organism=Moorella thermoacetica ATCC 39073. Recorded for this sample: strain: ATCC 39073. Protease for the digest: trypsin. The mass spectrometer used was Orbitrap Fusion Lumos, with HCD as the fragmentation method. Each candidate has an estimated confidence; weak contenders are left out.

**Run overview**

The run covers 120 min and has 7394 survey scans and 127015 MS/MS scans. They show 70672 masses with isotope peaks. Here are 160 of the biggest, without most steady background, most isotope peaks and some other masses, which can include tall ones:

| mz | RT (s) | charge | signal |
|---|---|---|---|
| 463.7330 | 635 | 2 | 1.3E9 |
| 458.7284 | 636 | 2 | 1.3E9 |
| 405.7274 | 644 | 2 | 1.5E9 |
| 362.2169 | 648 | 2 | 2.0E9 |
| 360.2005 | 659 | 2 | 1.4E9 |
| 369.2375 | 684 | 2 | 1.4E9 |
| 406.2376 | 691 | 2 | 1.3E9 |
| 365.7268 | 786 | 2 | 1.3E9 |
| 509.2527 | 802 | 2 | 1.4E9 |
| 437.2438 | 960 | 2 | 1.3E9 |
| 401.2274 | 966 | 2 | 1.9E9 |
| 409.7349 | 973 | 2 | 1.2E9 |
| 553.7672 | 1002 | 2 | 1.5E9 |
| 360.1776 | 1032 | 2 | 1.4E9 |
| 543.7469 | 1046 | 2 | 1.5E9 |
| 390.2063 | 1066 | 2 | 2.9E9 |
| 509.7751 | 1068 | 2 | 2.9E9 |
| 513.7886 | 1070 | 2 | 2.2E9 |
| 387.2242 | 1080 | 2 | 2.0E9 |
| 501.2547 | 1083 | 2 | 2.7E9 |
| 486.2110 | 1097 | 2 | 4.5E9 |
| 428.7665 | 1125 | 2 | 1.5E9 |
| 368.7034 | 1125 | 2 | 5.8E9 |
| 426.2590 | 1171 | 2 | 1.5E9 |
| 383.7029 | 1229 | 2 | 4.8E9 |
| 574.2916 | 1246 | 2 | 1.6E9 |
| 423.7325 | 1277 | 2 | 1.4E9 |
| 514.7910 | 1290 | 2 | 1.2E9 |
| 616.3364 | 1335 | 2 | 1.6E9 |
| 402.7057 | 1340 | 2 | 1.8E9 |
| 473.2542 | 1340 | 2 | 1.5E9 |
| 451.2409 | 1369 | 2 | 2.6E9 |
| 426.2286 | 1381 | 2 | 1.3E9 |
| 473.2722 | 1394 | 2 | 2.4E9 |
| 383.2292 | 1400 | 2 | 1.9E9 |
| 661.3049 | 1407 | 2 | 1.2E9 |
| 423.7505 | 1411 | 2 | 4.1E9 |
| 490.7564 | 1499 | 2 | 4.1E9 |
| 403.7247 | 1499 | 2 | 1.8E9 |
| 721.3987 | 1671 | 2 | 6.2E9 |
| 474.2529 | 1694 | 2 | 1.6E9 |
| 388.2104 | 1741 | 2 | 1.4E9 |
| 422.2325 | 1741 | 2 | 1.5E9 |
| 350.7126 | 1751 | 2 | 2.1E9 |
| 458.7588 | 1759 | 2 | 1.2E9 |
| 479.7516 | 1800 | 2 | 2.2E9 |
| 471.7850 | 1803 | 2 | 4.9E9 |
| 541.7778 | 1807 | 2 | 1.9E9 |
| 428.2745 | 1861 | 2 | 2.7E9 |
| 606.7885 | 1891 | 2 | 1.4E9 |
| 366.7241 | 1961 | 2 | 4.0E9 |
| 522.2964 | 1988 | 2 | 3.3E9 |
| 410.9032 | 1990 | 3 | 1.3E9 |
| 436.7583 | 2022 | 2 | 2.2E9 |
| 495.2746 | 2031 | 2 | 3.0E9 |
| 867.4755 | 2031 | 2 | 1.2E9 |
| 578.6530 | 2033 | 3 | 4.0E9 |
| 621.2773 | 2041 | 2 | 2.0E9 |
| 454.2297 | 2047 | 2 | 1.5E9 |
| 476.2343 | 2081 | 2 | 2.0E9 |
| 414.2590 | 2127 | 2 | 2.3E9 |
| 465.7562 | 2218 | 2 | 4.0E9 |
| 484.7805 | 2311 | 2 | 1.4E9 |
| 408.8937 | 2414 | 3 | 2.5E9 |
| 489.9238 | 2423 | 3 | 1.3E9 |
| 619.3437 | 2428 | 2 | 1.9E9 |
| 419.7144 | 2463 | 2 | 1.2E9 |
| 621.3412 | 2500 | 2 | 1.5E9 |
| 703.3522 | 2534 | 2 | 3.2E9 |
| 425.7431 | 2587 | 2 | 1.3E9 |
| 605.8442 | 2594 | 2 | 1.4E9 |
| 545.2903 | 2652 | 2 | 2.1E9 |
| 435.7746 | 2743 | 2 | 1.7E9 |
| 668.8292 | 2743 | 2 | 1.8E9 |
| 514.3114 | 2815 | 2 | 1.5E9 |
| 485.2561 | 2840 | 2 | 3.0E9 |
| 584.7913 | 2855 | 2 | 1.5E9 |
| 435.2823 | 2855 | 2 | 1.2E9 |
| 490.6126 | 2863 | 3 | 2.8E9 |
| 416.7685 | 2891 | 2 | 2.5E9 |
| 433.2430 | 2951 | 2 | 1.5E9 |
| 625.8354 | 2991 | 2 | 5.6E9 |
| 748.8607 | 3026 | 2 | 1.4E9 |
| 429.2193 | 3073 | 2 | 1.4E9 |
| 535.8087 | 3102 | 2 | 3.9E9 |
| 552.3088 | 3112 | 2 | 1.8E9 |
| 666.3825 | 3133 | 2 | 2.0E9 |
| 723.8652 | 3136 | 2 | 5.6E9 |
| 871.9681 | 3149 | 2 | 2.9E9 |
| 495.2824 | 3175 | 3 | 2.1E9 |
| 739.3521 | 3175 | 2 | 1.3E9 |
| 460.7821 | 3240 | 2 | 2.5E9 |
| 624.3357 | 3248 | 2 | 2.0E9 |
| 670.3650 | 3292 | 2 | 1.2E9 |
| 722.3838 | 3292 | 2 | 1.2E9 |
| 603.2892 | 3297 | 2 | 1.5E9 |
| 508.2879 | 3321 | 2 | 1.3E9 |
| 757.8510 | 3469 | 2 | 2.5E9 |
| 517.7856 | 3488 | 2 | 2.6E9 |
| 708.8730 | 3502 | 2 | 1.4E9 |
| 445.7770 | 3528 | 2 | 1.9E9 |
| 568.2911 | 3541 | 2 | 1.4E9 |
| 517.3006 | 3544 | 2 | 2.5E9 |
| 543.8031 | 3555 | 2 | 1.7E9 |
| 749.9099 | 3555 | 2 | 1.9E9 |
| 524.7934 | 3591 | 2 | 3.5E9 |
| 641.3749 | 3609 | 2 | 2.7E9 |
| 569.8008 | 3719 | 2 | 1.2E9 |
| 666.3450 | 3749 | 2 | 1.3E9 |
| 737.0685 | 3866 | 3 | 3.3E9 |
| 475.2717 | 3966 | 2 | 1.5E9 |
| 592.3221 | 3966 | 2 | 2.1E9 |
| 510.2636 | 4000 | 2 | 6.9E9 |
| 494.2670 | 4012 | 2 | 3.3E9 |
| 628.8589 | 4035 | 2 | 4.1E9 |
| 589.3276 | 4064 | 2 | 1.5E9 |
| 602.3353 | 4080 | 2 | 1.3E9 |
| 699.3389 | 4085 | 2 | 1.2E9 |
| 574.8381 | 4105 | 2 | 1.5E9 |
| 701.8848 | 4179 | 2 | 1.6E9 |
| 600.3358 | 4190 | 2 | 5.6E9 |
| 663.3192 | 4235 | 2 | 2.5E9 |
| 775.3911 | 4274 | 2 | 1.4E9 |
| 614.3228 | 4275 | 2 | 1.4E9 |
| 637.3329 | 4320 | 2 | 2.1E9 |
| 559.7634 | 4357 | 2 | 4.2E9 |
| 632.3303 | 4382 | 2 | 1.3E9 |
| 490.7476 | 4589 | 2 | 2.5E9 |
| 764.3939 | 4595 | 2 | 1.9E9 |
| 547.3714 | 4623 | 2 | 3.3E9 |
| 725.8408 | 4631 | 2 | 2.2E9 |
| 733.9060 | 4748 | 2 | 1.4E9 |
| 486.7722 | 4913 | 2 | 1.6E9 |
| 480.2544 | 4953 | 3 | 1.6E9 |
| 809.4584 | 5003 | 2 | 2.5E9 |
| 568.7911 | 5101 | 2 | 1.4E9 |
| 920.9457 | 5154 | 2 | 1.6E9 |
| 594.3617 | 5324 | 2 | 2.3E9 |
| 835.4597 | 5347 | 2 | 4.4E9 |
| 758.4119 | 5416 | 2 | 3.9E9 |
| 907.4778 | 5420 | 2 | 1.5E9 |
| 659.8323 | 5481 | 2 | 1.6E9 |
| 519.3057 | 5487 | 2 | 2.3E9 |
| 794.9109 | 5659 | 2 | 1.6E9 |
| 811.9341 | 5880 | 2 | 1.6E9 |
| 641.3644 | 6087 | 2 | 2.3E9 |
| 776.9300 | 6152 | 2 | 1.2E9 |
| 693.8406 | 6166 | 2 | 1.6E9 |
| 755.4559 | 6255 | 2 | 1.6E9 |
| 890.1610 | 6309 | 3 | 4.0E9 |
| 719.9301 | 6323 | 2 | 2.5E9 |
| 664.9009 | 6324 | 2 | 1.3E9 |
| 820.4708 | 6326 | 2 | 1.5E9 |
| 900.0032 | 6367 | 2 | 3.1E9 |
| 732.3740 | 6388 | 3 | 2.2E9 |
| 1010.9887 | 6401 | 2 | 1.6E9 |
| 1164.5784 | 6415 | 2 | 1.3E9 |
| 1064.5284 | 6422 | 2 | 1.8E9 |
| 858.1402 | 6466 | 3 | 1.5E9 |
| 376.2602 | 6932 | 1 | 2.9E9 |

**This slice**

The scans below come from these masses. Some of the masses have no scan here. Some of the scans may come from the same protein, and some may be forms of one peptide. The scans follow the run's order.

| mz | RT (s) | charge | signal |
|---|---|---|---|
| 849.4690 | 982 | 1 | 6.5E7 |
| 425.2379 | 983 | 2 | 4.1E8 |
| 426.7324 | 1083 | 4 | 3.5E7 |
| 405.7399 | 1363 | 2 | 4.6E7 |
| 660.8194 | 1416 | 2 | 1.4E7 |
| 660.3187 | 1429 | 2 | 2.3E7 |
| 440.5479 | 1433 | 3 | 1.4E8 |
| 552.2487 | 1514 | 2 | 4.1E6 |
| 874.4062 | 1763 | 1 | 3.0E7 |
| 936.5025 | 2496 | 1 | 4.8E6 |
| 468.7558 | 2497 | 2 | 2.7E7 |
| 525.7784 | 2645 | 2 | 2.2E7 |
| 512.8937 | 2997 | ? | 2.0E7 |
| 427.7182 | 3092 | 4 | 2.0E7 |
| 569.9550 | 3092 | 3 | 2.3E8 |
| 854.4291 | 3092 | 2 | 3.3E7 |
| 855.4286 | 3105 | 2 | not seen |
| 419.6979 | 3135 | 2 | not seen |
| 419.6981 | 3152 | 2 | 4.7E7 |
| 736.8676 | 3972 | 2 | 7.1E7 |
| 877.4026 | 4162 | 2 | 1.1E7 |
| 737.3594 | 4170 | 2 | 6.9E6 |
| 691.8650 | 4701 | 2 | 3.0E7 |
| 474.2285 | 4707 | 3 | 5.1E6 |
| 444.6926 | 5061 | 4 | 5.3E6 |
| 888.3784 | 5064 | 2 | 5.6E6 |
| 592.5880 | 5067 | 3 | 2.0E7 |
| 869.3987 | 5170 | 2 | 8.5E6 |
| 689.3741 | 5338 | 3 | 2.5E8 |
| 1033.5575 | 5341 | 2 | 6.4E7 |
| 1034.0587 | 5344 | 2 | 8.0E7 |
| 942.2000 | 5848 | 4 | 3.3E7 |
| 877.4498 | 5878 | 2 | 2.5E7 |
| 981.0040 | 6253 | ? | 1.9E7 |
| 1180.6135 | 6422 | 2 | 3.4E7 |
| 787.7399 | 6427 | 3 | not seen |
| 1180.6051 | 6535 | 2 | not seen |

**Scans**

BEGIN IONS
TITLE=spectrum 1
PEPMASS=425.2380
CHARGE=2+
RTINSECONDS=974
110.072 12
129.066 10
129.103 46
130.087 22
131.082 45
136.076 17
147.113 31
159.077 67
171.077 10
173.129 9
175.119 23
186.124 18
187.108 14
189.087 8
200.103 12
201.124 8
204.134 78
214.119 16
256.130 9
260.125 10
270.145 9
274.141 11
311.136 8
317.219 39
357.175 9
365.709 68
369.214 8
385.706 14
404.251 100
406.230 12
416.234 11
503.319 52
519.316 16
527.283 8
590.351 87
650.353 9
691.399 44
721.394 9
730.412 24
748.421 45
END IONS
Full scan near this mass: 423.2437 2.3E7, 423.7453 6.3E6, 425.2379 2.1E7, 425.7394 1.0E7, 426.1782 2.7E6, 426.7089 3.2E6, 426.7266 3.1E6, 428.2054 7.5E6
Annotated peaks:
y1 +K	147.113
y2 +G	204.134
y3 +L	317.219
y4 +S	404.251
y5 +V	503.319
y6 +S	590.351
y7 +T	691.399
y8 +G	748.421
b2 +TG	159.077
b3 +T	260.125
y1-H2O	129.103
y1-NH3	130.087
y2-H2O	186.124
y2-NH3	187.108
y8-H2O	730.412
y8-H2O 2+	365.709
a2	131.082
precursor-H2O 2+	416.234
int. TS-H2O	171.077
int. SL-CO	173.129
int. TS	189.087
int. SL	201.124
int. SVS-H2O	256.130
int. SVS	274.141
Possible sequences:
  TGTSVSLGK [confident, 99%]
Further peaks fit a co-eluting peptide: GAAMIGTTK, charge 2, m/z 425.23; its peaks: b2 129.066, b3 200.103, y4 406.230, y5 519.316, y6 650.353, y7 721.394

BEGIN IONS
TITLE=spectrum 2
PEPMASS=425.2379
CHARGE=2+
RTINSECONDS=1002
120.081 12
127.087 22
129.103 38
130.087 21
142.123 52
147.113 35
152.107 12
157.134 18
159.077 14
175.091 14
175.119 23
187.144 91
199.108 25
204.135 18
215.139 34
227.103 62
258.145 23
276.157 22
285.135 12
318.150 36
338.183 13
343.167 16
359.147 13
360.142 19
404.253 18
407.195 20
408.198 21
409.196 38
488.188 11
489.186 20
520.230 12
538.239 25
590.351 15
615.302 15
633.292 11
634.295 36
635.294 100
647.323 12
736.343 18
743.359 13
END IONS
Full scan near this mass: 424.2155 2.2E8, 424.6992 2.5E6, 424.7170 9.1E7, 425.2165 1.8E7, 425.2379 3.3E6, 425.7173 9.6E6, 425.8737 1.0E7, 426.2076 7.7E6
The same precursor as scan 1 and at about the same time. The peaks in common include scan 1's b2, y1, y2, y4 and y6.
Annotated peaks:
y1 +K	147.113
y2 +G	204.135
y4 +SL	404.253
y6 +SV	590.351
b2 +TG	159.077
y1-H2O	129.103
y1-NH3	130.087
Possible sequences:
  TGTSVSLGK [fairly confident, 90%]

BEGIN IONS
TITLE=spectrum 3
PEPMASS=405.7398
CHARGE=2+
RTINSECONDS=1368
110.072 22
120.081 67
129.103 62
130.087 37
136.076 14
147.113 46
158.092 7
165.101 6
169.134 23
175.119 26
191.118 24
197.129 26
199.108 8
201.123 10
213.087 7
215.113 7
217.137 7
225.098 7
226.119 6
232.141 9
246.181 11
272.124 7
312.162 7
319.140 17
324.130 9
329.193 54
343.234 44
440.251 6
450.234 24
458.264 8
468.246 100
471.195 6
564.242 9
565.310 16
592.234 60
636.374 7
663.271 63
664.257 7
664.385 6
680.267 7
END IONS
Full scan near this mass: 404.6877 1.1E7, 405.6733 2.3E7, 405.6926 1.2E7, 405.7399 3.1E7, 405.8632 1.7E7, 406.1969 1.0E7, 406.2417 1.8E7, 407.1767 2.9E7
Annotated peaks:
y1 +K	147.113
y2 +V	246.181
y3 +P	343.234
y4 +D	458.264
b4	468.246
y1-H2O	129.103
y1-NH3	130.087
y4-H2O	440.251
b4-H2O	450.234
a2	197.129
Possible sequences:
  (pyro)-QIKDPVK [confident, 99%]

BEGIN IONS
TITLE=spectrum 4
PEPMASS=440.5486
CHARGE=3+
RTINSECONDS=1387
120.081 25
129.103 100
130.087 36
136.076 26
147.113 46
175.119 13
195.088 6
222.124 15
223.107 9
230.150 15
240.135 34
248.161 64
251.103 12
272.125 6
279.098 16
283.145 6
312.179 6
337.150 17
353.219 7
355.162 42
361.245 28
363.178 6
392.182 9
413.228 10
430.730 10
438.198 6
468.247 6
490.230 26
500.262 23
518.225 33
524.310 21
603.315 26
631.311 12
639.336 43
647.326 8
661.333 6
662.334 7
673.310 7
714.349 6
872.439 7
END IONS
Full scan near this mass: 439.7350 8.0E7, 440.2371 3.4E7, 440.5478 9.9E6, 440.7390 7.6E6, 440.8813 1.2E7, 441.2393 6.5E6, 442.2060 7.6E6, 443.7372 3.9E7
Annotated peaks:
y1 +R	175.119
y2 +H	312.179
y3 +T	413.228
y4 +S	500.262
y5 +F	647.326
y8 +GPA	872.439
b6	673.310
a2	283.145
immonium F	120.081
immonium Y	136.076
Possible sequences:
  YFHGPAFSTHR [confident, 99%]

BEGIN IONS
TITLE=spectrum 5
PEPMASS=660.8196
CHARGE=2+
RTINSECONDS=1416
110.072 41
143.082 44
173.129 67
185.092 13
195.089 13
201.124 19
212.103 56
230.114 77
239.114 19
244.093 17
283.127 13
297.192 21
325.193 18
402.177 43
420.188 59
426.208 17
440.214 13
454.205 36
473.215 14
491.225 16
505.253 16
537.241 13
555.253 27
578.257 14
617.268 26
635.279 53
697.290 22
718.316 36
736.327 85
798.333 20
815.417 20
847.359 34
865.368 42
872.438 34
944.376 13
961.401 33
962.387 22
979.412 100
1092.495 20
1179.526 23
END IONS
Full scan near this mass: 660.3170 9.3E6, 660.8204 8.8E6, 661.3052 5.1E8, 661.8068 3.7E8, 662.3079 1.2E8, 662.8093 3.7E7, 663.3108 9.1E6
Annotated peaks:
y7	815.417
y8 +G	872.438
y9 2+ +H	505.253
b8 2+	454.205
immonium H	110.072
Possible sequences:
  YFHGPAFSTHR selected as M+1 [leaning, 75%]

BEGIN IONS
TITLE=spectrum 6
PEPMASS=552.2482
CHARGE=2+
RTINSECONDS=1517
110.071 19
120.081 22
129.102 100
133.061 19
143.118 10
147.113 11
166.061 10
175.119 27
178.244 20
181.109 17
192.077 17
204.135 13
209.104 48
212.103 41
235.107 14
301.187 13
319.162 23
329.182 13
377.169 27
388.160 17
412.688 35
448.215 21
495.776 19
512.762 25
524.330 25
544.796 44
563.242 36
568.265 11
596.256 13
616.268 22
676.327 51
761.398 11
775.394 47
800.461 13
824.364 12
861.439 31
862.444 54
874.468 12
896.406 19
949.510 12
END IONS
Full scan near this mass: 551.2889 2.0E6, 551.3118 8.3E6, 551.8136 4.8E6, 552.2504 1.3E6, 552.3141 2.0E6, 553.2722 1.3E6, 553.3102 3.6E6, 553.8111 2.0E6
Annotated peaks:
y1 +N	133.061
b2 +AH	209.104
b5 +YSH	596.256
b7 +ID	824.364
b7 2+	412.688
a2	181.109
a5	568.265
immonium H	110.071
immonium F	120.081
Possible sequences:
  AHYSHIDFN [confident, 98%]

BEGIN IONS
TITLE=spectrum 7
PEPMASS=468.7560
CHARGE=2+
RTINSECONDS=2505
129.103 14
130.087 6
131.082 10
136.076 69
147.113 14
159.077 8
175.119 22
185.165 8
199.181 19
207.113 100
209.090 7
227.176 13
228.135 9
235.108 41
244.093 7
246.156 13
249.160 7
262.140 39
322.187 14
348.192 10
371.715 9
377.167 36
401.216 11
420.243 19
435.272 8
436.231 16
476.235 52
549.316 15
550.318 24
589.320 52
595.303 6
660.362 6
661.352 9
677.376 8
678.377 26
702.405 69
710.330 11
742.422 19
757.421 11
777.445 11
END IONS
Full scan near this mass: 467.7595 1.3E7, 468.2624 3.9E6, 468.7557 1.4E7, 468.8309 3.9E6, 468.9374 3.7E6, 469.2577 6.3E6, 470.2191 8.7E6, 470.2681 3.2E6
Annotated peaks:
y1 +K	147.113
y2 +D	262.140
y3 +D	377.167
y4 +V	476.235
y5 +I	589.320
y6 +L	702.405
b2 +AY	235.108
b3 +L	348.192
y1-H2O	129.103
y1-NH3	130.087
a2	207.113
int. LI-CO	199.181
int. LI	227.176
immonium Y	136.076
Possible sequences:
  AYLIVDDK [confident, 99%]

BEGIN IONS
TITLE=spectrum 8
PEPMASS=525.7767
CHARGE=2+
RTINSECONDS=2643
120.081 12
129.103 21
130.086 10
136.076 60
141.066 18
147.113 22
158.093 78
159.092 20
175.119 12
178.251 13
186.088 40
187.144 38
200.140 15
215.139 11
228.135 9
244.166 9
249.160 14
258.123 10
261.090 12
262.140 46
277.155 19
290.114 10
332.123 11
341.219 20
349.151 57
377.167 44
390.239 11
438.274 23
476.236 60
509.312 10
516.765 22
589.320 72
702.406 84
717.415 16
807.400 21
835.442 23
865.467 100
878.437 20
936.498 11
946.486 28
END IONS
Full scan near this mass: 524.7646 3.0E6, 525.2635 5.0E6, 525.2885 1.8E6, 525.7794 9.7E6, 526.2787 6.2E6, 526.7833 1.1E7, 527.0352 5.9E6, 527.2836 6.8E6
Against scan 7, the neutral mass is about 114.04 Da heavier. Recurring here: scan 7's y1, y2, y3, y4, y5 and y6. Shifted by that mass: scan 7's b2 to 349.151 (b3 here).
Annotated peaks:
y1 +K	147.113
y2 +D	262.140
y3 +D	377.167
y4 +V	476.236
y5 +I	589.320
y6 +L	702.406
y7 +Y	865.467
y8 +A	936.498
b2 +NA	186.088
b3 +Y	349.151
y1-H2O	129.103
y1-NH3	130.086
b3-NH3	332.123
a2	158.093
int. YL-CO	249.160
int. YL	277.155
int. YLI	390.239
immonium Y	136.076
Possible sequences:
  NAYLIVDDK [confident, 99%]

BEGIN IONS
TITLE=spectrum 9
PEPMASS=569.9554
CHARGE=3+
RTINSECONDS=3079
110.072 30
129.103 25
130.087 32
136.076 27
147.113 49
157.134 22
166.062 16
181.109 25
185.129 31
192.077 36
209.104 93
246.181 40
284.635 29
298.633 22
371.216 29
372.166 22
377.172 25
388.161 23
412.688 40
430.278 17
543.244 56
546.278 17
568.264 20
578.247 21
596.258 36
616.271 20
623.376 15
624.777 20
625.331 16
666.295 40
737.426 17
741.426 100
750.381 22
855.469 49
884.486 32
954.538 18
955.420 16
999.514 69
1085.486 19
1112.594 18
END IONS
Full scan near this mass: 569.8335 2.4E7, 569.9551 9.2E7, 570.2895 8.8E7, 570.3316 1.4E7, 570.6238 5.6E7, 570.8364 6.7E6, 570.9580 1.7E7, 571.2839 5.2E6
Relative to scan 6, this peptide measures about 604.36 Da heavier. The peaks in common include scan 6's b2, b5 and b7 2+. Moved by the same mass: scan 6's y1 to 737.426 (y6 here).
Annotated peaks:
y1 +K	147.113
y2 +V	246.181
y5 +YTI	623.376
y6 +N	737.426
y7 +F	884.486
y8 +D	999.514
y9 +I	1112.594
y10 2+ +H	625.331
y12 2+ +YS	750.381
y13 3+ +H	546.278
b2 +AH	209.104
b3 +Y	372.166
b5 +SH	596.258
b5 2+	298.633
b7 2+ +ID	412.688
b9 +FN	1085.486
b9 2+	543.244
b10 2+ +Y	624.777
y1-H2O	129.103
y1-NH3	130.087
b5-H2O	578.247
b11-H2O 2+	666.295
a2	181.109
a5	568.264
int. HYS	388.161
immonium H	110.072
immonium Y	136.076
Possible sequences:
  AHYSHIDFNYTIVK [confident, 99%]
Further peaks fit a co-eluting peptide: LAVNPVDVGVR, charge 2, m/z 569.83; its peaks: b2 185.129, y4 430.278, y7 741.426, y8 855.469, y9 954.538

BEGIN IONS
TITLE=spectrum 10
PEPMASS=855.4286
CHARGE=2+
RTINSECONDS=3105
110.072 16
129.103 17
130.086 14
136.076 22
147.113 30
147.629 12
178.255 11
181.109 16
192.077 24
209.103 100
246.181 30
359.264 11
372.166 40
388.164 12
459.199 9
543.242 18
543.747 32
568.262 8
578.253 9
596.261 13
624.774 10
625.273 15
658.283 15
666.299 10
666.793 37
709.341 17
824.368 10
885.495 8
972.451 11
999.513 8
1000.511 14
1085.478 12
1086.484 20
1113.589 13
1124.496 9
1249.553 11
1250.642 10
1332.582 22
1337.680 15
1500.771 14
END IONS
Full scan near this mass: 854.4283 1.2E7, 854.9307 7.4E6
Annotated peaks:
y1 +K	147.113
y2 +V	246.181
y3 +I	359.264
y8	999.513
b2 +AH	209.103
b3 +Y	372.166
b4 +S	459.199
b5 +H	596.261
b6 +I	709.341
b7 +D	824.368
b9 +FN	1085.478
b9 2+	543.242
b10 2+ +Y	624.774
y1-H2O	129.103
y1-NH3	130.086
b11-H2O 2+	666.299
a2	181.109
a5	568.262
int. HYS	388.164
immonium H	110.072
immonium Y	136.076
b9 2+ isotope	543.747
b10 2+ isotope	625.273
y8 isotope	1000.511
b9 isotope	1086.484
Possible sequences:
  AHYSHIDFNYTIVK selected as M+2 [leaning, 65%]
  AHYSHIDFN(deam)YTIVK selected as M+1 [doubtful, 30%]
The extra dalton could be deamidation or an isotope peak.

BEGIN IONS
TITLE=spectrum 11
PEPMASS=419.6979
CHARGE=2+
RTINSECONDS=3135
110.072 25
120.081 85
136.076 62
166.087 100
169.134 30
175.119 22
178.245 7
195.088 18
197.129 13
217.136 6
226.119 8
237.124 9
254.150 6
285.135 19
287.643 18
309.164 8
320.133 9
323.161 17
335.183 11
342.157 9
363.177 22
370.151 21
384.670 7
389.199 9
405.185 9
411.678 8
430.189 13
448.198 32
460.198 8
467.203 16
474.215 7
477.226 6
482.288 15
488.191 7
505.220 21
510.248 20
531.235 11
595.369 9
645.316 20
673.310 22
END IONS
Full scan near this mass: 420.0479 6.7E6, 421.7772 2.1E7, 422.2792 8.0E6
Annotated peaks:
y1 +F	166.087
y2 +A	237.124
b3 +YFH	448.198
b4 +G	505.220
b6 +PA	673.310
b3-H2O	430.189
a4	477.226
a6	645.316
int. HG	195.088
int. GPA	226.119
int. FH	285.135
int. FHG	342.157
int. HGPA	363.177
immonium H	110.072
immonium F	120.081
immonium Y	136.076
Possible sequences:
  YFHGPAF [fairly confident, 90%]

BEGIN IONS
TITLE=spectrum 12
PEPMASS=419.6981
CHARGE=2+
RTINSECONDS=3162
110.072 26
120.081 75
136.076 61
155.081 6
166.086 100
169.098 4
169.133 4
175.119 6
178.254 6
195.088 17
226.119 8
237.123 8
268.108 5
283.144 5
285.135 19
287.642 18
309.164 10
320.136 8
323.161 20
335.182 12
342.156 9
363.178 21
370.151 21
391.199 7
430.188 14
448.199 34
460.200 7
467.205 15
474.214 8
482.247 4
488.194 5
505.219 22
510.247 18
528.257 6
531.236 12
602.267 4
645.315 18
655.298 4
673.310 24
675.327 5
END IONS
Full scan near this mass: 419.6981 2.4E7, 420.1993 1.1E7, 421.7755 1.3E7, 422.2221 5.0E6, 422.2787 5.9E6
The same precursor as scan 11 and at about the same time. Recurring here: that scan's b3, b4, b6, y1 and y2.
Annotated peaks:
y1 +F	166.086
y2 +A	237.123
y4 +GP	391.199
y5 +H	528.257
y6 +F	675.327
b3 +YFH	448.199
b4 +G	505.219
b5 +P	602.267
b6 +A	673.310
b3-H2O	430.188
b6-H2O	655.298
a2	283.144
a6	645.315
int. GP	155.081
int. PA	169.098
int. HG	195.088
int. GPA	226.119
int. FH	285.135
int. FHG	342.156
int. HGPA	363.178
immonium H	110.072
immonium F	120.081
immonium Y	136.076
Possible sequences:
  YFHGPAF [confident, 99%]

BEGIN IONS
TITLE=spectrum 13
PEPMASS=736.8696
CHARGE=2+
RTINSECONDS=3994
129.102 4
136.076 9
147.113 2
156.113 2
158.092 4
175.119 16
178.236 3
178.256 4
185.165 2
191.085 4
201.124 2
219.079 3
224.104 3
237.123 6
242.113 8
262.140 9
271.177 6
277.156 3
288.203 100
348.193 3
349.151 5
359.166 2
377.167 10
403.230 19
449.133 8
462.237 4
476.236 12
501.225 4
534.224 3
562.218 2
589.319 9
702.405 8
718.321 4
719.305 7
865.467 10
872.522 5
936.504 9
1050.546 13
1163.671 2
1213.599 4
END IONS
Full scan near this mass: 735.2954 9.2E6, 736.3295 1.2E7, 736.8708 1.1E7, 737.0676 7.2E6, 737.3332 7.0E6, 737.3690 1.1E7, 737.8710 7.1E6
Against scan 8, this peptide measures about 422.19 Da heavier. Recurring here: that scan's y1, y2, y3, y4, y5, y6, y7 and y8.
Annotated peaks:
y1 +K	147.113
y2 +D	262.140
y3 +D	377.167
y4 +V	476.236
y5 +I	589.319
y6 +L	702.405
y7 +Y	865.467
y8 +A	936.504
y9 +N	1050.546
y1-H2O	129.102
b3-H2O	242.113
int. AYL	348.193
int. YNA	349.151
int. NAYL	462.237
immonium Y	136.076
Possible sequences:
  GTTYNAYLIVDDK [confident, 99%]

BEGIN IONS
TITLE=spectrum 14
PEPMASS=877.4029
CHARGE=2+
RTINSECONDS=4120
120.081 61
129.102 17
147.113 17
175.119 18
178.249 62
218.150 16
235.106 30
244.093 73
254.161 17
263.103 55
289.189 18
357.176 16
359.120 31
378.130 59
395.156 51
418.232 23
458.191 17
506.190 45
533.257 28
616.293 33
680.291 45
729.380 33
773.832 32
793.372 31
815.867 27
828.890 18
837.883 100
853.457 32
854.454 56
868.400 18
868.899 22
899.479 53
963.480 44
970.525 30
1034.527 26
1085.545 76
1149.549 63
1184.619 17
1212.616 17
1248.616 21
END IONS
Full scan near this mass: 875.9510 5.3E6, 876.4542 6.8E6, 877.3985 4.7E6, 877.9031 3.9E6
Annotated peaks:
y1 +K	147.113
y2 +A	218.150
y3 +A	289.189
y4 +E	418.232
y5 +D	533.257
y6 +M(ox)	680.291
y7 +I	793.372
y9 +GL	963.480
y10 +A	1034.527
y11 +D	1149.549
y12 +V	1248.616
b2 +FD	263.103
b3 +D	378.130
b4 +Q	506.190
y1-H2O	129.102
y7-CH4SO	729.380
y9-CH4SO	899.479
y10-CH4SO	970.525
y11-CH4SO	1085.545
y12-CH4SO	1184.619
y12-NH3 2+	616.293
a2	235.106
precursor-H2O 2+	868.400
precursor-NH3 2+	868.899
int. DQ	244.093
int. DAGL	357.176
int. DDQ	359.120
int. DDQV	458.191
immonium F	120.081
Possible sequences:
  FDDQVDAGLIM(ox)DEAAK [confident, 99%]

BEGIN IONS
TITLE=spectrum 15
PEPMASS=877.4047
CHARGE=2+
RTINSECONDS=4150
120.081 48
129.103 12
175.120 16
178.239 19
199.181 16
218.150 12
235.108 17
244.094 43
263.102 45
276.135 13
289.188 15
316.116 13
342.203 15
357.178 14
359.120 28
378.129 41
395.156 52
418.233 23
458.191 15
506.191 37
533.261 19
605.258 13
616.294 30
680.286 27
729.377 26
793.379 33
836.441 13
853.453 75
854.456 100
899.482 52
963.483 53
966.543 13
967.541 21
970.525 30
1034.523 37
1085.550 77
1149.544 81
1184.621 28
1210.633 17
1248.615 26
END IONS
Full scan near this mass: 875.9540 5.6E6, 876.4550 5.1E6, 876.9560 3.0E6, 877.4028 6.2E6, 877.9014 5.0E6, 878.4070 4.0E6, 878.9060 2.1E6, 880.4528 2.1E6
The same precursor as scan 14. Recurring here: scan 14's y4, y5, y6, y7, y9, y10, y11 and y12.
Annotated peaks:
y2 +AK	218.150
y3 +A	289.188
y4 +E	418.233
y5 +D	533.261
y6 +M(ox)	680.286
y7 +I	793.379
y9 +GL	963.483
y10 +A	1034.523
y11 +D	1149.544
y12 +V	1248.615
b2 +FD	263.102
b3 +D	378.129
b4 +Q	506.191
b5 +V	605.258
y1-H2O	129.103
y7-CH4SO	729.377
y9-CH4SO	899.482
y10-CH4SO	970.525
y11-CH4SO	1085.550
y12-CH4SO	1184.621
y12-NH3 2+	616.294
a2	235.108
int. DQ	244.094
int. DEA	316.116
int. DAGL	357.178
int. DDQ	359.120
int. DDQV	458.191
immonium F	120.081
Possible sequences:
  FDDQVDAGLIM(ox)DEAAK [confident, 99%]

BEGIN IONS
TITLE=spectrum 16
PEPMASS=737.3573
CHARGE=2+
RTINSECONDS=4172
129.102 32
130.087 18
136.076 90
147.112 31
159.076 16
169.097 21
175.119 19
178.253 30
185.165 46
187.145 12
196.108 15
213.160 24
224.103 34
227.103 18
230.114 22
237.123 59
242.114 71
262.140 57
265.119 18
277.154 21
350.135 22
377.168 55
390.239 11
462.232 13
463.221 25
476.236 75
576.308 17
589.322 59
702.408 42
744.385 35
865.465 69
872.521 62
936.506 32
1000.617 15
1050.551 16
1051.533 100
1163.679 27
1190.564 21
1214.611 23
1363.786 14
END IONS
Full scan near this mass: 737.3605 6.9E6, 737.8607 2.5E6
Compared with scan 13, this peptide measures about 0.98 Da heavier. Recurring here: that scan's y1, y2, y3, y4, y5, y6, y7 and y8. Moved by the same mass: that scan's y9 to 1051.533.
Annotated peaks:
y1 +K	147.112
y2 +D	262.140
y3 +D	377.168
y4 +V	476.236
y5 +I	589.322
y6 +L	702.408
y7 +Y	865.465
y8 +A	936.506
y9 +N(deam)	1051.533
y10 +Y	1214.611
b2 +GT	159.076
y1-H2O	129.102
y1-NH3	130.087
b3-H2O	242.114
int. IV-CO	185.165
int. IV	213.160
int. TY-CO	237.123
int. TY	265.119
int. YL	277.154
int. YN(deam)A	350.135
int. YLI	390.239
int. N(deam)AYL	463.221
immonium Y	136.076
Possible sequences:
  GTTYN(deam)AYLIVDDK [confident, 98%]

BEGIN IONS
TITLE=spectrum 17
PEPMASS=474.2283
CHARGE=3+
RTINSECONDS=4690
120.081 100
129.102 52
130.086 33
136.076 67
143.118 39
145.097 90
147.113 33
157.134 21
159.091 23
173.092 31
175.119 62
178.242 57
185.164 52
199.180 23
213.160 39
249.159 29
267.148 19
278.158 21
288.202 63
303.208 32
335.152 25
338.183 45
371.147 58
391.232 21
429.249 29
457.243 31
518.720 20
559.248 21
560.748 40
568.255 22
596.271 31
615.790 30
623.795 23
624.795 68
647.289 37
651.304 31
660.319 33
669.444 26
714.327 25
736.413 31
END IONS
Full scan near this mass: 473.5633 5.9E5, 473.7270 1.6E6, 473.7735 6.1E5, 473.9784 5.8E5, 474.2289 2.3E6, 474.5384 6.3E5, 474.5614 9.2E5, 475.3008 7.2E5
Annotated peaks:
y1 +K	147.113
y3 +PF	391.232
y8 2+	518.720
y9 2+ +V	568.255
y10 2+ +L	624.795
y11 2+ +A	660.319
b2 +TA	173.092
y1-H2O	129.102
y1-NH3	130.086
y9-H2O 2+	559.248
y10-H2O 2+	615.790
y11-H2O 2+	651.304
a2	145.097
immonium F	120.081
immonium Y	136.076
Possible sequences:
  TALVDTVYEPFK + a calcium ion in place of two protons (+37.947 Da) (site open) [fairly confident, 90%]

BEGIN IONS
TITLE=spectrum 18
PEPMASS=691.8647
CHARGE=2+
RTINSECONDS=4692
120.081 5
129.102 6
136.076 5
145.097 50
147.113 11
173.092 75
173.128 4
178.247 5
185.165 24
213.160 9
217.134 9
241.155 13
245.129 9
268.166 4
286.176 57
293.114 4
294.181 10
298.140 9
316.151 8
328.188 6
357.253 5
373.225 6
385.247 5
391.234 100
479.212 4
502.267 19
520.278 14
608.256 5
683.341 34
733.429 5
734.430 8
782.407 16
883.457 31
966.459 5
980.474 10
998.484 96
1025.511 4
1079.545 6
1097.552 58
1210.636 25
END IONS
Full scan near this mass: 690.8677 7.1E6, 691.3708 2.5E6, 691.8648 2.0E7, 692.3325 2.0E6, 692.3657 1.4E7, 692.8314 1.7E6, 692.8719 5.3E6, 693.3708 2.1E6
Relative to scan 17, the neutral mass is about 37.95 Da lighter. Shared peaks include that scan's b2, y1 and y3.
Annotated peaks:
y1 +K	147.113
y2 +F	294.181
y3 +P	391.234
y4 +E	520.278
y5 +Y	683.341
y6 +V	782.407
y7 +T	883.457
y8 +D	998.484
y9 +V	1097.552
y10 +L	1210.636
b2 +TA	173.092
b3 +L	286.176
b4 +V	385.247
y1-H2O	129.102
y3-H2O	373.225
y4-H2O	502.267
y8-H2O	980.474
y9-H2O	1079.545
b3-H2O	268.166
a2	145.097
a4	357.253
int. LV-CO	185.165
int. LV	213.160
int. PF-CO	217.134
int. PF	245.129
int. YE	293.114
int. VDT-H2O	298.140
int. VDT	316.151
int. LVD	328.188
int. DTVY	479.212
immonium F	120.081
immonium Y	136.076
Possible sequences:
  TALVDTVYEPFK [confident, 99%]

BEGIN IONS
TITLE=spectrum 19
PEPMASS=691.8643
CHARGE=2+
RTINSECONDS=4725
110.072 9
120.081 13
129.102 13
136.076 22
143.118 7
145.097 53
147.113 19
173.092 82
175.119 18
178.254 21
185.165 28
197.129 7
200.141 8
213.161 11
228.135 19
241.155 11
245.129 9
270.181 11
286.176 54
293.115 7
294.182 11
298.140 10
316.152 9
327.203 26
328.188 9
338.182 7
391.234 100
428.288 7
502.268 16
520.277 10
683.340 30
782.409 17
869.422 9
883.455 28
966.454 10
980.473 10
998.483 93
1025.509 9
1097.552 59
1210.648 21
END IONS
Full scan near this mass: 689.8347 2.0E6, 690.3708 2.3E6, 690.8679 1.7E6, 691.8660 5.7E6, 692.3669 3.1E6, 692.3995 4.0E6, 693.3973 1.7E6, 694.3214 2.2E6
The same precursor as scan 18. Shared peaks include scan 18's y3, y4, y5, y6, y7, y8, y9 and y10.
Annotated peaks:
y1 +K	147.113
y2 +F	294.182
y3 +P	391.234
y4 +E	520.277
y5 +Y	683.340
y6 +V	782.409
y7 +T	883.455
y8 +D	998.483
y9 +V	1097.552
y10 +L	1210.648
b2 +TA	173.092
b3 +L	286.176
y1-H2O	129.102
y4-H2O	502.268
y8-H2O	980.473
a2	145.097
int. LV-CO	185.165
int. LV	213.161
int. PF	245.129
int. YE	293.115
int. VDT-H2O	298.140
int. VDT	316.152
int. LVD	328.188
immonium F	120.081
immonium Y	136.076
Possible sequences:
  TALVDTVYEPFK [confident, 99%]

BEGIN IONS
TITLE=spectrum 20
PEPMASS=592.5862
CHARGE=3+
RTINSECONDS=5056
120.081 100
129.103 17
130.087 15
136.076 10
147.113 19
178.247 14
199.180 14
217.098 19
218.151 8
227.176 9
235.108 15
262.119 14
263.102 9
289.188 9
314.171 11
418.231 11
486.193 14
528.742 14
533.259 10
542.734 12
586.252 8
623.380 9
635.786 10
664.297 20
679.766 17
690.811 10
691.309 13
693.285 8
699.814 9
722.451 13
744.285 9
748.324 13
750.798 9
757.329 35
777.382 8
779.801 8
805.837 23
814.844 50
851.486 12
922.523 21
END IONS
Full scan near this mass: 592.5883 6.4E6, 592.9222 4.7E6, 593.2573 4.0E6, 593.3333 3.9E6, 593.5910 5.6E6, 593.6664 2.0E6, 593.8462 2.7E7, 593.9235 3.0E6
Relative to scan 15, this peptide measures about 21.94 Da heavier. Recurring here: that scan's b2, y2, y3, y4 and y5.
Annotated peaks:
y1 +K	147.113
y2 +A	218.151
y3 +A	289.188
y4 +E	418.231
y5 +D	533.259
y6 +M	664.297
y7 +I	777.382
y11 2+	586.252
y12 2+ +V	635.786
y13 2+ +Q	699.814
y14 2+ +D	757.329
y15 2+ +D	814.844
b2 +FD	263.102
y1-H2O	129.103
y1-NH3	130.087
y13-H2O 2+	690.811
y13-NH3 2+	691.309
y14-H2O 2+	748.324
y15-H2O 2+	805.837
a2	235.108
int. LI-CO	199.180
int. LI	227.176
immonium F	120.081
Possible sequences:
  FDDQVDAGLIMDEAAK, carrying a calcium ion in place of two protons (+37.947 Da) at an undetermined site [fairly confident, 90%]

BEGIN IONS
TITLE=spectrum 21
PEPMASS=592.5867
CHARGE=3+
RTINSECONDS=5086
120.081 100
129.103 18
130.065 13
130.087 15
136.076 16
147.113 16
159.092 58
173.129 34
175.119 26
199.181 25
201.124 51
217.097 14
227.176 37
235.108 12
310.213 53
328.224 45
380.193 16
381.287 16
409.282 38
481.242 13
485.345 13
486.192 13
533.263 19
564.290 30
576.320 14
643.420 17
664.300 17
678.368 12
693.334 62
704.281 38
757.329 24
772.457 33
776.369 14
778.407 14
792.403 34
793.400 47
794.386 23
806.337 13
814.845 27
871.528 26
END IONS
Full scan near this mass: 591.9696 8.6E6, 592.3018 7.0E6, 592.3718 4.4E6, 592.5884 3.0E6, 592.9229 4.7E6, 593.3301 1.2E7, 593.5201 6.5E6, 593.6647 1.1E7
Annotated peaks:
y1 +K	147.113
y5	533.263
y6 +M	664.300
y14 2+	757.329
y15 2+ +D	814.845
y1-H2O	129.103
y1-NH3	130.087
y2-NH3	201.124
y7-H2O 2+	380.193
y15-NH3 2+	806.337
a2	235.108
immonium F	120.081
Possible sequences:
  FDDQVDAGLIMDEAAK, carrying a calcium ion in place of two protons (+37.947 Da) at an undetermined site [tentative, 40%]

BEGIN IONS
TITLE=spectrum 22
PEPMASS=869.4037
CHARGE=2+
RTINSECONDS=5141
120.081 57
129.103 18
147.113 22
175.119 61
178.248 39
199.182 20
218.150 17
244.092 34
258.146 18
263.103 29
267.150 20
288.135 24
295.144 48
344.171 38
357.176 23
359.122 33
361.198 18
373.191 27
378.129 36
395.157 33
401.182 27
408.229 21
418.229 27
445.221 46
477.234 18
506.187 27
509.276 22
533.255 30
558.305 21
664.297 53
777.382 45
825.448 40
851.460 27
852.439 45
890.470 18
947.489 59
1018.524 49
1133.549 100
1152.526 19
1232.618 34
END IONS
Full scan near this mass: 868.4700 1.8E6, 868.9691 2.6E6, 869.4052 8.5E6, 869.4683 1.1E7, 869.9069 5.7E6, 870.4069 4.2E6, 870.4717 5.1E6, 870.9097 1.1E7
Compared with scan 14, the neutral mass is about 16.00 Da lighter. Recurring here: scan 14's b2, b3, b4, y1, y2, y4 and y5. Shifted by that mass: that scan's y6 to 664.297, y7 to 777.382, y9 to 947.489, y10 to 1018.524, y11 to 1133.549.
Annotated peaks:
y1 +K	147.113
y2 +A	218.150
y4 +EA	418.229
y5 +D	533.255
y6 +M	664.297
y7 +I	777.382
y8 +L	890.470
y9 +G	947.489
y10 +A	1018.524
y11 +D	1133.549
y12 +V	1232.618
b2 +FD	263.103
b3 +D	378.129
b4 +Q	506.187
y1-H2O	129.103
int. DQ	244.092
int. DAGL	357.176
int. DDQ	359.122
immonium F	120.081
Possible sequences:
  FDDQVDAGLIMDEAAK [confident, 99%]

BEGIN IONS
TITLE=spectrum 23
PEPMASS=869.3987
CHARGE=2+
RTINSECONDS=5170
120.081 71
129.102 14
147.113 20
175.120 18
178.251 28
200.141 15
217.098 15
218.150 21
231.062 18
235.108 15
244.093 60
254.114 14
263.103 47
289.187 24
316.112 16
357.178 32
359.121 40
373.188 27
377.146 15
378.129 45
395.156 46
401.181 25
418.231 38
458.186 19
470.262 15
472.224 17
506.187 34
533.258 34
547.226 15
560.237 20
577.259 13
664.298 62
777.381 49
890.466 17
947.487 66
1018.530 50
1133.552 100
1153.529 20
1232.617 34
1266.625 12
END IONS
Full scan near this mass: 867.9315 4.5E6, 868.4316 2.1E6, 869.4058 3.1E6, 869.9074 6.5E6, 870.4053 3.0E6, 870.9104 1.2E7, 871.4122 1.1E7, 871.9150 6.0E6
The same precursor as scan 22 and at about the same time. Shared peaks include scan 22's y5, y6, y7, y8, y9, y10, y11 and y12.
Annotated peaks:
y1 +K	147.113
y2 +A	218.150
y3 +A	289.187
y4 +E	418.231
y5 +D	533.258
y6 +M	664.298
y7 +I	777.381
y8 +L	890.466
y9 +G	947.487
y10 +A	1018.530
y11 +D	1133.552
y12 +V	1232.617
b2 +FD	263.103
b3 +D	378.129
b4 +Q	506.187
y1-H2O	129.102
y2-H2O	200.141
a2	235.108
int. DD	231.062
int. DQ	244.093
int. DEA	316.112
int. DAGL	357.178
int. DDQ	359.121
int. DDQV	458.186
immonium F	120.081
Possible sequences:
  FDDQVDAGLIMDEAAK [fairly confident, 90%]

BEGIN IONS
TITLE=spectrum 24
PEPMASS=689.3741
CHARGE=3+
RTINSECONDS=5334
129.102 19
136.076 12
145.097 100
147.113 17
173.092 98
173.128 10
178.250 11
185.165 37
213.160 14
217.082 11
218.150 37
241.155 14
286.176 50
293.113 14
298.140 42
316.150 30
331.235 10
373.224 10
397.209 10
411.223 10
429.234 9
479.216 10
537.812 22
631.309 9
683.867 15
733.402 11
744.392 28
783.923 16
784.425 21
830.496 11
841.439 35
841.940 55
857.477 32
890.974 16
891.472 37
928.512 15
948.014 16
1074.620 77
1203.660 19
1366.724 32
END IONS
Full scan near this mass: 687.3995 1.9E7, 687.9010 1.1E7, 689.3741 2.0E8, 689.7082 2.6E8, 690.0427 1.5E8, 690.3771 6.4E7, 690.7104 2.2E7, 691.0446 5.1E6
Against scan 18, this peptide measures about 683.39 Da heavier. The peaks in common include that scan's b2, b3 and y1. Shifted by that mass: scan 18's y3 to 1074.620 (y9 here), y4 to 1203.660 (y10 here), y5 to 1366.724 (y11 here).
Annotated peaks:
y1 +K	147.113
y2 +A	218.150
y3 +I	331.235
y7	830.496
y9 +PF	1074.620
y9 2+	537.812
y10 +E	1203.660
y11 +Y	1366.724
y11 2+	683.867
y12 2+ +V	733.402
y13 2+ +T	783.923
y14 2+ +D	841.439
y15 2+ +V	890.974
b2 +TA	173.092
b3 +L	286.176
y1-H2O	129.102
a2	145.097
int. LV-CO	185.165
int. LV	213.160
int. DT	217.082
int. YE	293.113
int. VDT-H2O	298.140
int. VDT	316.150
int. PFK	373.224
int. LVDT	429.234
int. DTVY	479.216
int. PFKEE	631.309
int. PFKEEL	744.392
immonium Y	136.076
y13 2+ isotope	784.425
y14 2+ isotope	841.940
Possible sequences:
  TALVDTVYEPFKEELIAK [confident, 99%]

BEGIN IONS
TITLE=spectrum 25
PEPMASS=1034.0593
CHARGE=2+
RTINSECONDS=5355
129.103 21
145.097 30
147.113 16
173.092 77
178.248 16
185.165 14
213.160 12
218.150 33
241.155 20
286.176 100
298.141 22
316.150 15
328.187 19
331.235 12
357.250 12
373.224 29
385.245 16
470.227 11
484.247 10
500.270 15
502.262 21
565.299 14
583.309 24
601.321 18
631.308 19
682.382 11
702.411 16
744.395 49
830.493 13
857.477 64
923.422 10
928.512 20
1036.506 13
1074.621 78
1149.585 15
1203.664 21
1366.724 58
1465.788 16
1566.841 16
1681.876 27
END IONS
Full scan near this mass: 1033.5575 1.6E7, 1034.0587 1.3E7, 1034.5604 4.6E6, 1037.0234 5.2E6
Annotated peaks:
y1 +K	147.113
y2 +A	218.150
y3 +I	331.235
y6 +EEL	702.411
y7 +K	830.493
y9 +PF	1074.621
y10 +E	1203.664
y11 +Y	1366.724
y12 +V	1465.788
y13 +T	1566.841
y14 +D	1681.876
b2 +TA	173.092
b3 +L	286.176
b4 +V	385.245
b5 +D	500.270
b6 +T	601.321
y1-H2O	129.103
b6-H2O	583.309
b7-H2O	682.382
a2	145.097
a4	357.250
int. LV-CO	185.165
int. LV	213.160
int. VDT-H2O	298.141
int. VDT	316.150
int. LVD	328.187
int. PFK	373.224
int. PFKEE	631.308
int. PFKEEL	744.395
Possible sequences:
  TALVDTVYEPFKEELIAK selected as M+1 [confident, 99%]

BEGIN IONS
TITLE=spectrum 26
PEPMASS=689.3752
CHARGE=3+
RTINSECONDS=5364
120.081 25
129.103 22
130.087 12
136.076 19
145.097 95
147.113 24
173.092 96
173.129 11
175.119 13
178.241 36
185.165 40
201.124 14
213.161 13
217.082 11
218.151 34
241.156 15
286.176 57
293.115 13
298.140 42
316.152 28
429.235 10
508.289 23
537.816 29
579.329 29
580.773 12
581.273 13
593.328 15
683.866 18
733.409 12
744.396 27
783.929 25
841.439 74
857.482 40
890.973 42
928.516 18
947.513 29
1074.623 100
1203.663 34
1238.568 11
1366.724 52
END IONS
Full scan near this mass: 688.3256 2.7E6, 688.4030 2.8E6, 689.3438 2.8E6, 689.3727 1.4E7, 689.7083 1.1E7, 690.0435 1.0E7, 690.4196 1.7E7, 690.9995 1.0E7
Same precursor as scan 24 and at about the same time. The peaks in common include that scan's y9 2+, y10, y11, y11 2+, y12 2+, y13 2+, y14 2+ and y15 2+.
Annotated peaks:
y1 +K	147.113
y2 +A	218.151
y9	1074.623
y9 2+	537.816
y10 +E	1203.663
y11 +Y	1366.724
y11 2+	683.866
y12 2+ +V	733.409
y13 2+ +T	783.929
y14 2+ +D	841.439
y15 2+ +V	890.973
y16 2+ +L	947.513
b2 +TA	173.092
b3 +L	286.176
y1-H2O	129.103
y1-NH3	130.087
y2-NH3	201.124
y10-H2O 2+	593.328
a2	145.097
int. LV-CO	185.165
int. LV	213.161
int. DT	217.082
int. YE	293.115
int. VDT-H2O	298.140
int. VDT	316.152
int. LVDT	429.235
int. PFKEEL	744.396
immonium F	120.081
immonium Y	136.076
Possible sequences:
  TALVDTVYEPFKEELIAK [confident, 99%]

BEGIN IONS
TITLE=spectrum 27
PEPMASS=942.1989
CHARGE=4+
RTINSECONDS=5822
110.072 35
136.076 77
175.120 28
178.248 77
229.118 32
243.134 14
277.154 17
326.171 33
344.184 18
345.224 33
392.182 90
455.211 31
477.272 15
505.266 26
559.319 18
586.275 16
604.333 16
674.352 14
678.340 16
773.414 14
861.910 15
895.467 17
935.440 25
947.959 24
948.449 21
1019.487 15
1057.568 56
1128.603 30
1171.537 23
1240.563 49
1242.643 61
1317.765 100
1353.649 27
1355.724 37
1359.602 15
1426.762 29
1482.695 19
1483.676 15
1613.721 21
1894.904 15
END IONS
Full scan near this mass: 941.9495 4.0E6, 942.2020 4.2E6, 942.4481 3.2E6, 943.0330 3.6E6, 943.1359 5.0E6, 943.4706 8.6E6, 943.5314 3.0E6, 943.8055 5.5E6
Annotated peaks:
y1 +R	175.120
y12 2+	678.340
b2 +LD	229.118
b3 +Y	392.182
b4 +L	505.266
b5 +V	604.333
b16 2+	861.910
b17 2+ +F	935.440
b19 2+ +PA	1019.487
b25-H2O 2+	1353.649
a4	477.272
immonium H	110.072
immonium Y	136.076
Possible sequences:
  LDYLVVNHTESDHAGAFPAIMELCPDAHVLCTQR [fairly confident, 90%]

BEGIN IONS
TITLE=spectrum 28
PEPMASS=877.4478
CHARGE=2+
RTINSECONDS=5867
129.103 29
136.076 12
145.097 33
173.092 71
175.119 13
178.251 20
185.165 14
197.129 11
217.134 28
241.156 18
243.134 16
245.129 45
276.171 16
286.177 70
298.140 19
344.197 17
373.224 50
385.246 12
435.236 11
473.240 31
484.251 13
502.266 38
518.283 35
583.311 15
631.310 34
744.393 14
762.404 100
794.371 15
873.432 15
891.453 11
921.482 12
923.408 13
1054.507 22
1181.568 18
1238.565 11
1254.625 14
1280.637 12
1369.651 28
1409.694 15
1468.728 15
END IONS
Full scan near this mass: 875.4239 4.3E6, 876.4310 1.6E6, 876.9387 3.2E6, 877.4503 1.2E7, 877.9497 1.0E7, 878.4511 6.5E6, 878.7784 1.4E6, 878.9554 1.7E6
Against scan 24, this peptide measures about 312.22 Da lighter. Recurring here: scan 24's b2 and b3. Moved by the same mass: scan 24's y7 to 518.283 (y4 here), y9 to 762.404 (y6 here), y10 to 891.453 (y7 here), y11 to 1054.507 (y8 here).
Annotated peaks:
y4	518.283
y6 +PF	762.404
y7 +E	891.453
y8 +Y	1054.507
y10 +TV	1254.625
y11 +D	1369.651
y12 +V	1468.728
b2 +TA	173.092
b3 +L	286.177
b4 +V	385.246
y2-H2O	243.134
y6-H2O	744.393
y7-H2O	873.432
b6-H2O	583.311
a2	145.097
int. PF-CO	217.134
int. PF	245.129
int. FK	276.171
int. PFK	373.224
int. EPFK	502.266
int. PFKEE	631.310
immonium Y	136.076
Possible sequences:
  TALVDTVYEPFKEEL [confident, 99%]

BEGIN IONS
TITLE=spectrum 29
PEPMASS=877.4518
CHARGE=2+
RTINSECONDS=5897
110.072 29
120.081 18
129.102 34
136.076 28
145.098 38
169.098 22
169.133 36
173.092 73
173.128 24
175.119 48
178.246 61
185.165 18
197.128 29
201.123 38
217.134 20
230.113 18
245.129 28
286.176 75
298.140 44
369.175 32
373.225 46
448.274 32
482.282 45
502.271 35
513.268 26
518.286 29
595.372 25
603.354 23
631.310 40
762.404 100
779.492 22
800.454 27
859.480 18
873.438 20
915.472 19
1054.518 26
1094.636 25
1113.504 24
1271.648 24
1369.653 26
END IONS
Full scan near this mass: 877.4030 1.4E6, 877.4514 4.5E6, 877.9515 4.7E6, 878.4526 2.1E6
The same precursor as scan 28 and at about the same time. Shared peaks include that scan's b2, b3, y4, y6, y8 and y11.
Annotated peaks:
y4	518.286
y6 +PF	762.404
y8 +YE	1054.518
y11 +DTV	1369.653
b2 +TA	173.092
b3 +L	286.176
y7-H2O	873.438
a2	145.098
int. PFK	373.225
int. PFKEE	631.310
immonium F	120.081
immonium Y	136.076
Possible sequences:
  TALVDTVYEPFKEEL [fairly confident, 90%]

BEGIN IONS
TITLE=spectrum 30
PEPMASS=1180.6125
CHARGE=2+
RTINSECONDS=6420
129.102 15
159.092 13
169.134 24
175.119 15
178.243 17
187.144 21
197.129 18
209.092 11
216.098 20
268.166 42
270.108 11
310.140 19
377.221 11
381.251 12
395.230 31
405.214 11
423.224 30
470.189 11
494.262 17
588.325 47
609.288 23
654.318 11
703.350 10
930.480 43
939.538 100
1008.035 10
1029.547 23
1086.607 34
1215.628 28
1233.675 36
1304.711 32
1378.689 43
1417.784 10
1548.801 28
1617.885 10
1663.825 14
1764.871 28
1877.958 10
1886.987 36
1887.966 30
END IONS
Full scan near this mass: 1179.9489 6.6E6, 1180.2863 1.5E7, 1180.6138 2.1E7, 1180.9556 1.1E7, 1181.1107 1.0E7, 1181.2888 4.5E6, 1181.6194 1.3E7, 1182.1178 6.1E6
Annotated peaks:
y1 +R	175.119
y4 +WNI	588.325
y5 +D	703.350
y8 +GAV	930.480
y9 +V	1029.547
y10 +W	1215.628
y11 +Y	1378.689
y13 +GI	1548.801
y14 +D	1663.825
y15 +T	1764.871
y16 +I	1877.958
b2 +SQ	216.098
int. PVA	268.166
int. PVAI	381.251
immonium W	159.092
Possible sequences:
  SQPVAITDGIYWVGAVDWNIR [confident, 99%]
Further peaks fit a co-eluting peptide: EPTIADLQQEIWVKPGDEALAFFPAALQGQVR, charge 3, m/z 1179.95; its peaks: y9 939.538, y10 1086.607, y11 1233.675, y12 1304.711, y15 1617.885, y18 1886.987

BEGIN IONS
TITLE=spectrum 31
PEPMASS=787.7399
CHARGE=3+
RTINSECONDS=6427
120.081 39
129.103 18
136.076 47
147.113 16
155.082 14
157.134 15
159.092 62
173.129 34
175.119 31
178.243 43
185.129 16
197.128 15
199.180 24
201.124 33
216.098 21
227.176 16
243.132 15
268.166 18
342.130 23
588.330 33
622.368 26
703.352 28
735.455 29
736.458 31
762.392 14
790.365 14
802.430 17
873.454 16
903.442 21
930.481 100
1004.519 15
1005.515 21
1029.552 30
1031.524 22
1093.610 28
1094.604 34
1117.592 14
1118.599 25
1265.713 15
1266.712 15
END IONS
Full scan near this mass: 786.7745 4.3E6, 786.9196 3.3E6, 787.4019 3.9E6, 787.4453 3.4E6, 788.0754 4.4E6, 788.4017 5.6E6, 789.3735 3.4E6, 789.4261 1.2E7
Annotated peaks:
y1 +R	175.119
y4 +WNI	588.330
y5 +D	703.352
y6 +V	802.430
y7 +A	873.454
y8 +G	930.481
y9 +V	1029.552
b2 +SQ	216.098
int. PVA	268.166
immonium Y	136.076
immonium W	159.092
Possible sequences:
  SQPVAITDGIYWVGAVDWNIR selected as M+1 [fairly confident, 90%]

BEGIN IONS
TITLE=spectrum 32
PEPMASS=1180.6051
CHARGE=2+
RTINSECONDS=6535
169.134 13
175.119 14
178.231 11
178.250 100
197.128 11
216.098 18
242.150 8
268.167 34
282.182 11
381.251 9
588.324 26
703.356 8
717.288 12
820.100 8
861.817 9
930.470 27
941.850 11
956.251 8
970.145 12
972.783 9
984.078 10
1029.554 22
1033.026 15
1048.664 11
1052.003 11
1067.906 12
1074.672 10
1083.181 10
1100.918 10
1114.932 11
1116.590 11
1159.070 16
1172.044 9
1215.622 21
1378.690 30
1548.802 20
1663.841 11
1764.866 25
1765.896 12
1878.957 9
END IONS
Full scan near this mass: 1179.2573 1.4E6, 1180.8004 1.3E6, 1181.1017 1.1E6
The same precursor as scan 30, but 2 min later. Shared peaks include scan 30's y5, y8, y9, y10, y11, y13, y14 and y15.
Annotated peaks:
y1 +R	175.119
y4 +WNI	588.324
y5 +D	703.356
y8 +GAV	930.470
y9 +V	1029.554
y10 +W	1215.622
y11 +Y	1378.690
y13 +GI	1548.802
y14 +D	1663.841
y15 +T	1764.866
b2 +SQ	216.098
int. PVA	268.167
int. PVAI	381.251
Possible sequences:
  SQPVAITDGIYWVGAVDWNIR [confident, 99%]

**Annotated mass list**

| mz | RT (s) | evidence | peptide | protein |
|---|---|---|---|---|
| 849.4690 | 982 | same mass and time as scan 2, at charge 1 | TGTSVSLGK | fprA |
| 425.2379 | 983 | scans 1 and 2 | TGTSVSLGK | fprA |
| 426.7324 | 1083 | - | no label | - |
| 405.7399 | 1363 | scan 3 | (pyro)-QIKDPVK | fprA |
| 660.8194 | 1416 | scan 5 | YFHGPAFSTHR selected as M+1 (uncertain) | fprA, if the peptide is right |
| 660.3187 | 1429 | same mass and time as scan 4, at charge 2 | YFHGPAFSTHR | fprA |
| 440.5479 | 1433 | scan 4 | YFHGPAFSTHR | fprA |
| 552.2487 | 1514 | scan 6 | AHYSHIDFN | fprA |
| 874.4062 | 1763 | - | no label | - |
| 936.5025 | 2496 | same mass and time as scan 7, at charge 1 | AYLIVDDK | fprA |
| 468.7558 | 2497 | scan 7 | AYLIVDDK | fprA |
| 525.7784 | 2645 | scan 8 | NAYLIVDDK | fprA |
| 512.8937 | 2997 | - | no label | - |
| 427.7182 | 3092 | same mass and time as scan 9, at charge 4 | AHYSHIDFNYTIVK | fprA |
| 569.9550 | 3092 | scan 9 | AHYSHIDFNYTIVK | fprA |
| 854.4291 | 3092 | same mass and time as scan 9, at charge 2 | AHYSHIDFNYTIVK | fprA |
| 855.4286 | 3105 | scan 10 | AHYSHIDFNYTIVK selected as M+2 (uncertain) | fprA |
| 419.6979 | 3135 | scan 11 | YFHGPAF | fprA |
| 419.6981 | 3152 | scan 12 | YFHGPAF | fprA |
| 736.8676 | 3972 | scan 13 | GTTYNAYLIVDDK | fprA |
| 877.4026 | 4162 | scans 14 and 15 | FDDQVDAGLIM(ox)DEAAK | fprA |
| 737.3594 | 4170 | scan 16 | GTTYN(deam)AYLIVDDK | fprA |
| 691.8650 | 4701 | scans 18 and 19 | TALVDTVYEPFK | fprA |
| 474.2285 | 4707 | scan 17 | TALVDTVYEPFK + a calcium ion in place of two protons (+37.947 Da) (site open) | fprA |
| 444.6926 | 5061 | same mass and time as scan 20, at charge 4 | FDDQVDAGLIMDEAAK + a calcium ion in place of two protons (+37.947 Da) (site open) | fprA |
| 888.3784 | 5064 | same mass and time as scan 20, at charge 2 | FDDQVDAGLIMDEAAK with a calcium ion in place of two protons (+37.947 Da); the site is not settled | fprA |
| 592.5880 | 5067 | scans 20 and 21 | FDDQVDAGLIMDEAAK, carrying a calcium ion in place of two protons (+37.947 Da) at an undetermined site | fprA |
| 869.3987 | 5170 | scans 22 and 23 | FDDQVDAGLIMDEAAK | fprA |
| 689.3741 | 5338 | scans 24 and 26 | TALVDTVYEPFKEELIAK | fprA |
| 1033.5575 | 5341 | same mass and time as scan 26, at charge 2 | TALVDTVYEPFKEELIAK | fprA |
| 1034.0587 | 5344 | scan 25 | TALVDTVYEPFKEELIAK selected as M+1 | fprA |
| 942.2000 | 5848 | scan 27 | LDYLVVNHTESDHAGAFPAIMELCPDAHVLCTQR | fprA |
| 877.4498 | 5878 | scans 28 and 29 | TALVDTVYEPFKEEL | fprA |
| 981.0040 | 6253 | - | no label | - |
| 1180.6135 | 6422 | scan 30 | SQPVAITDGIYWVGAVDWNIR | fprA |
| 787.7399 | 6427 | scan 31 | SQPVAITDGIYWVGAVDWNIR selected as M+1 | fprA |
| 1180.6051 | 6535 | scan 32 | SQPVAITDGIYWVGAVDWNIR | fprA |

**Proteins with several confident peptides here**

- Scans 1, 2, 3, 4, 6, 7, 8, 9, 10, 11, 12, 13, 14, 15, 16, 17, 18, 19, 20, 22, 23, 24, 25, 26, 27, 28, 29, 30, 31 and 32: 15 peptides of Nitric oxide reductase (fprA, Q9FDN7). These scans cover residues 2-64, 67-107, 114-136 and 179-194 of its 399 residues. Scans 5 and 21 may belong here too.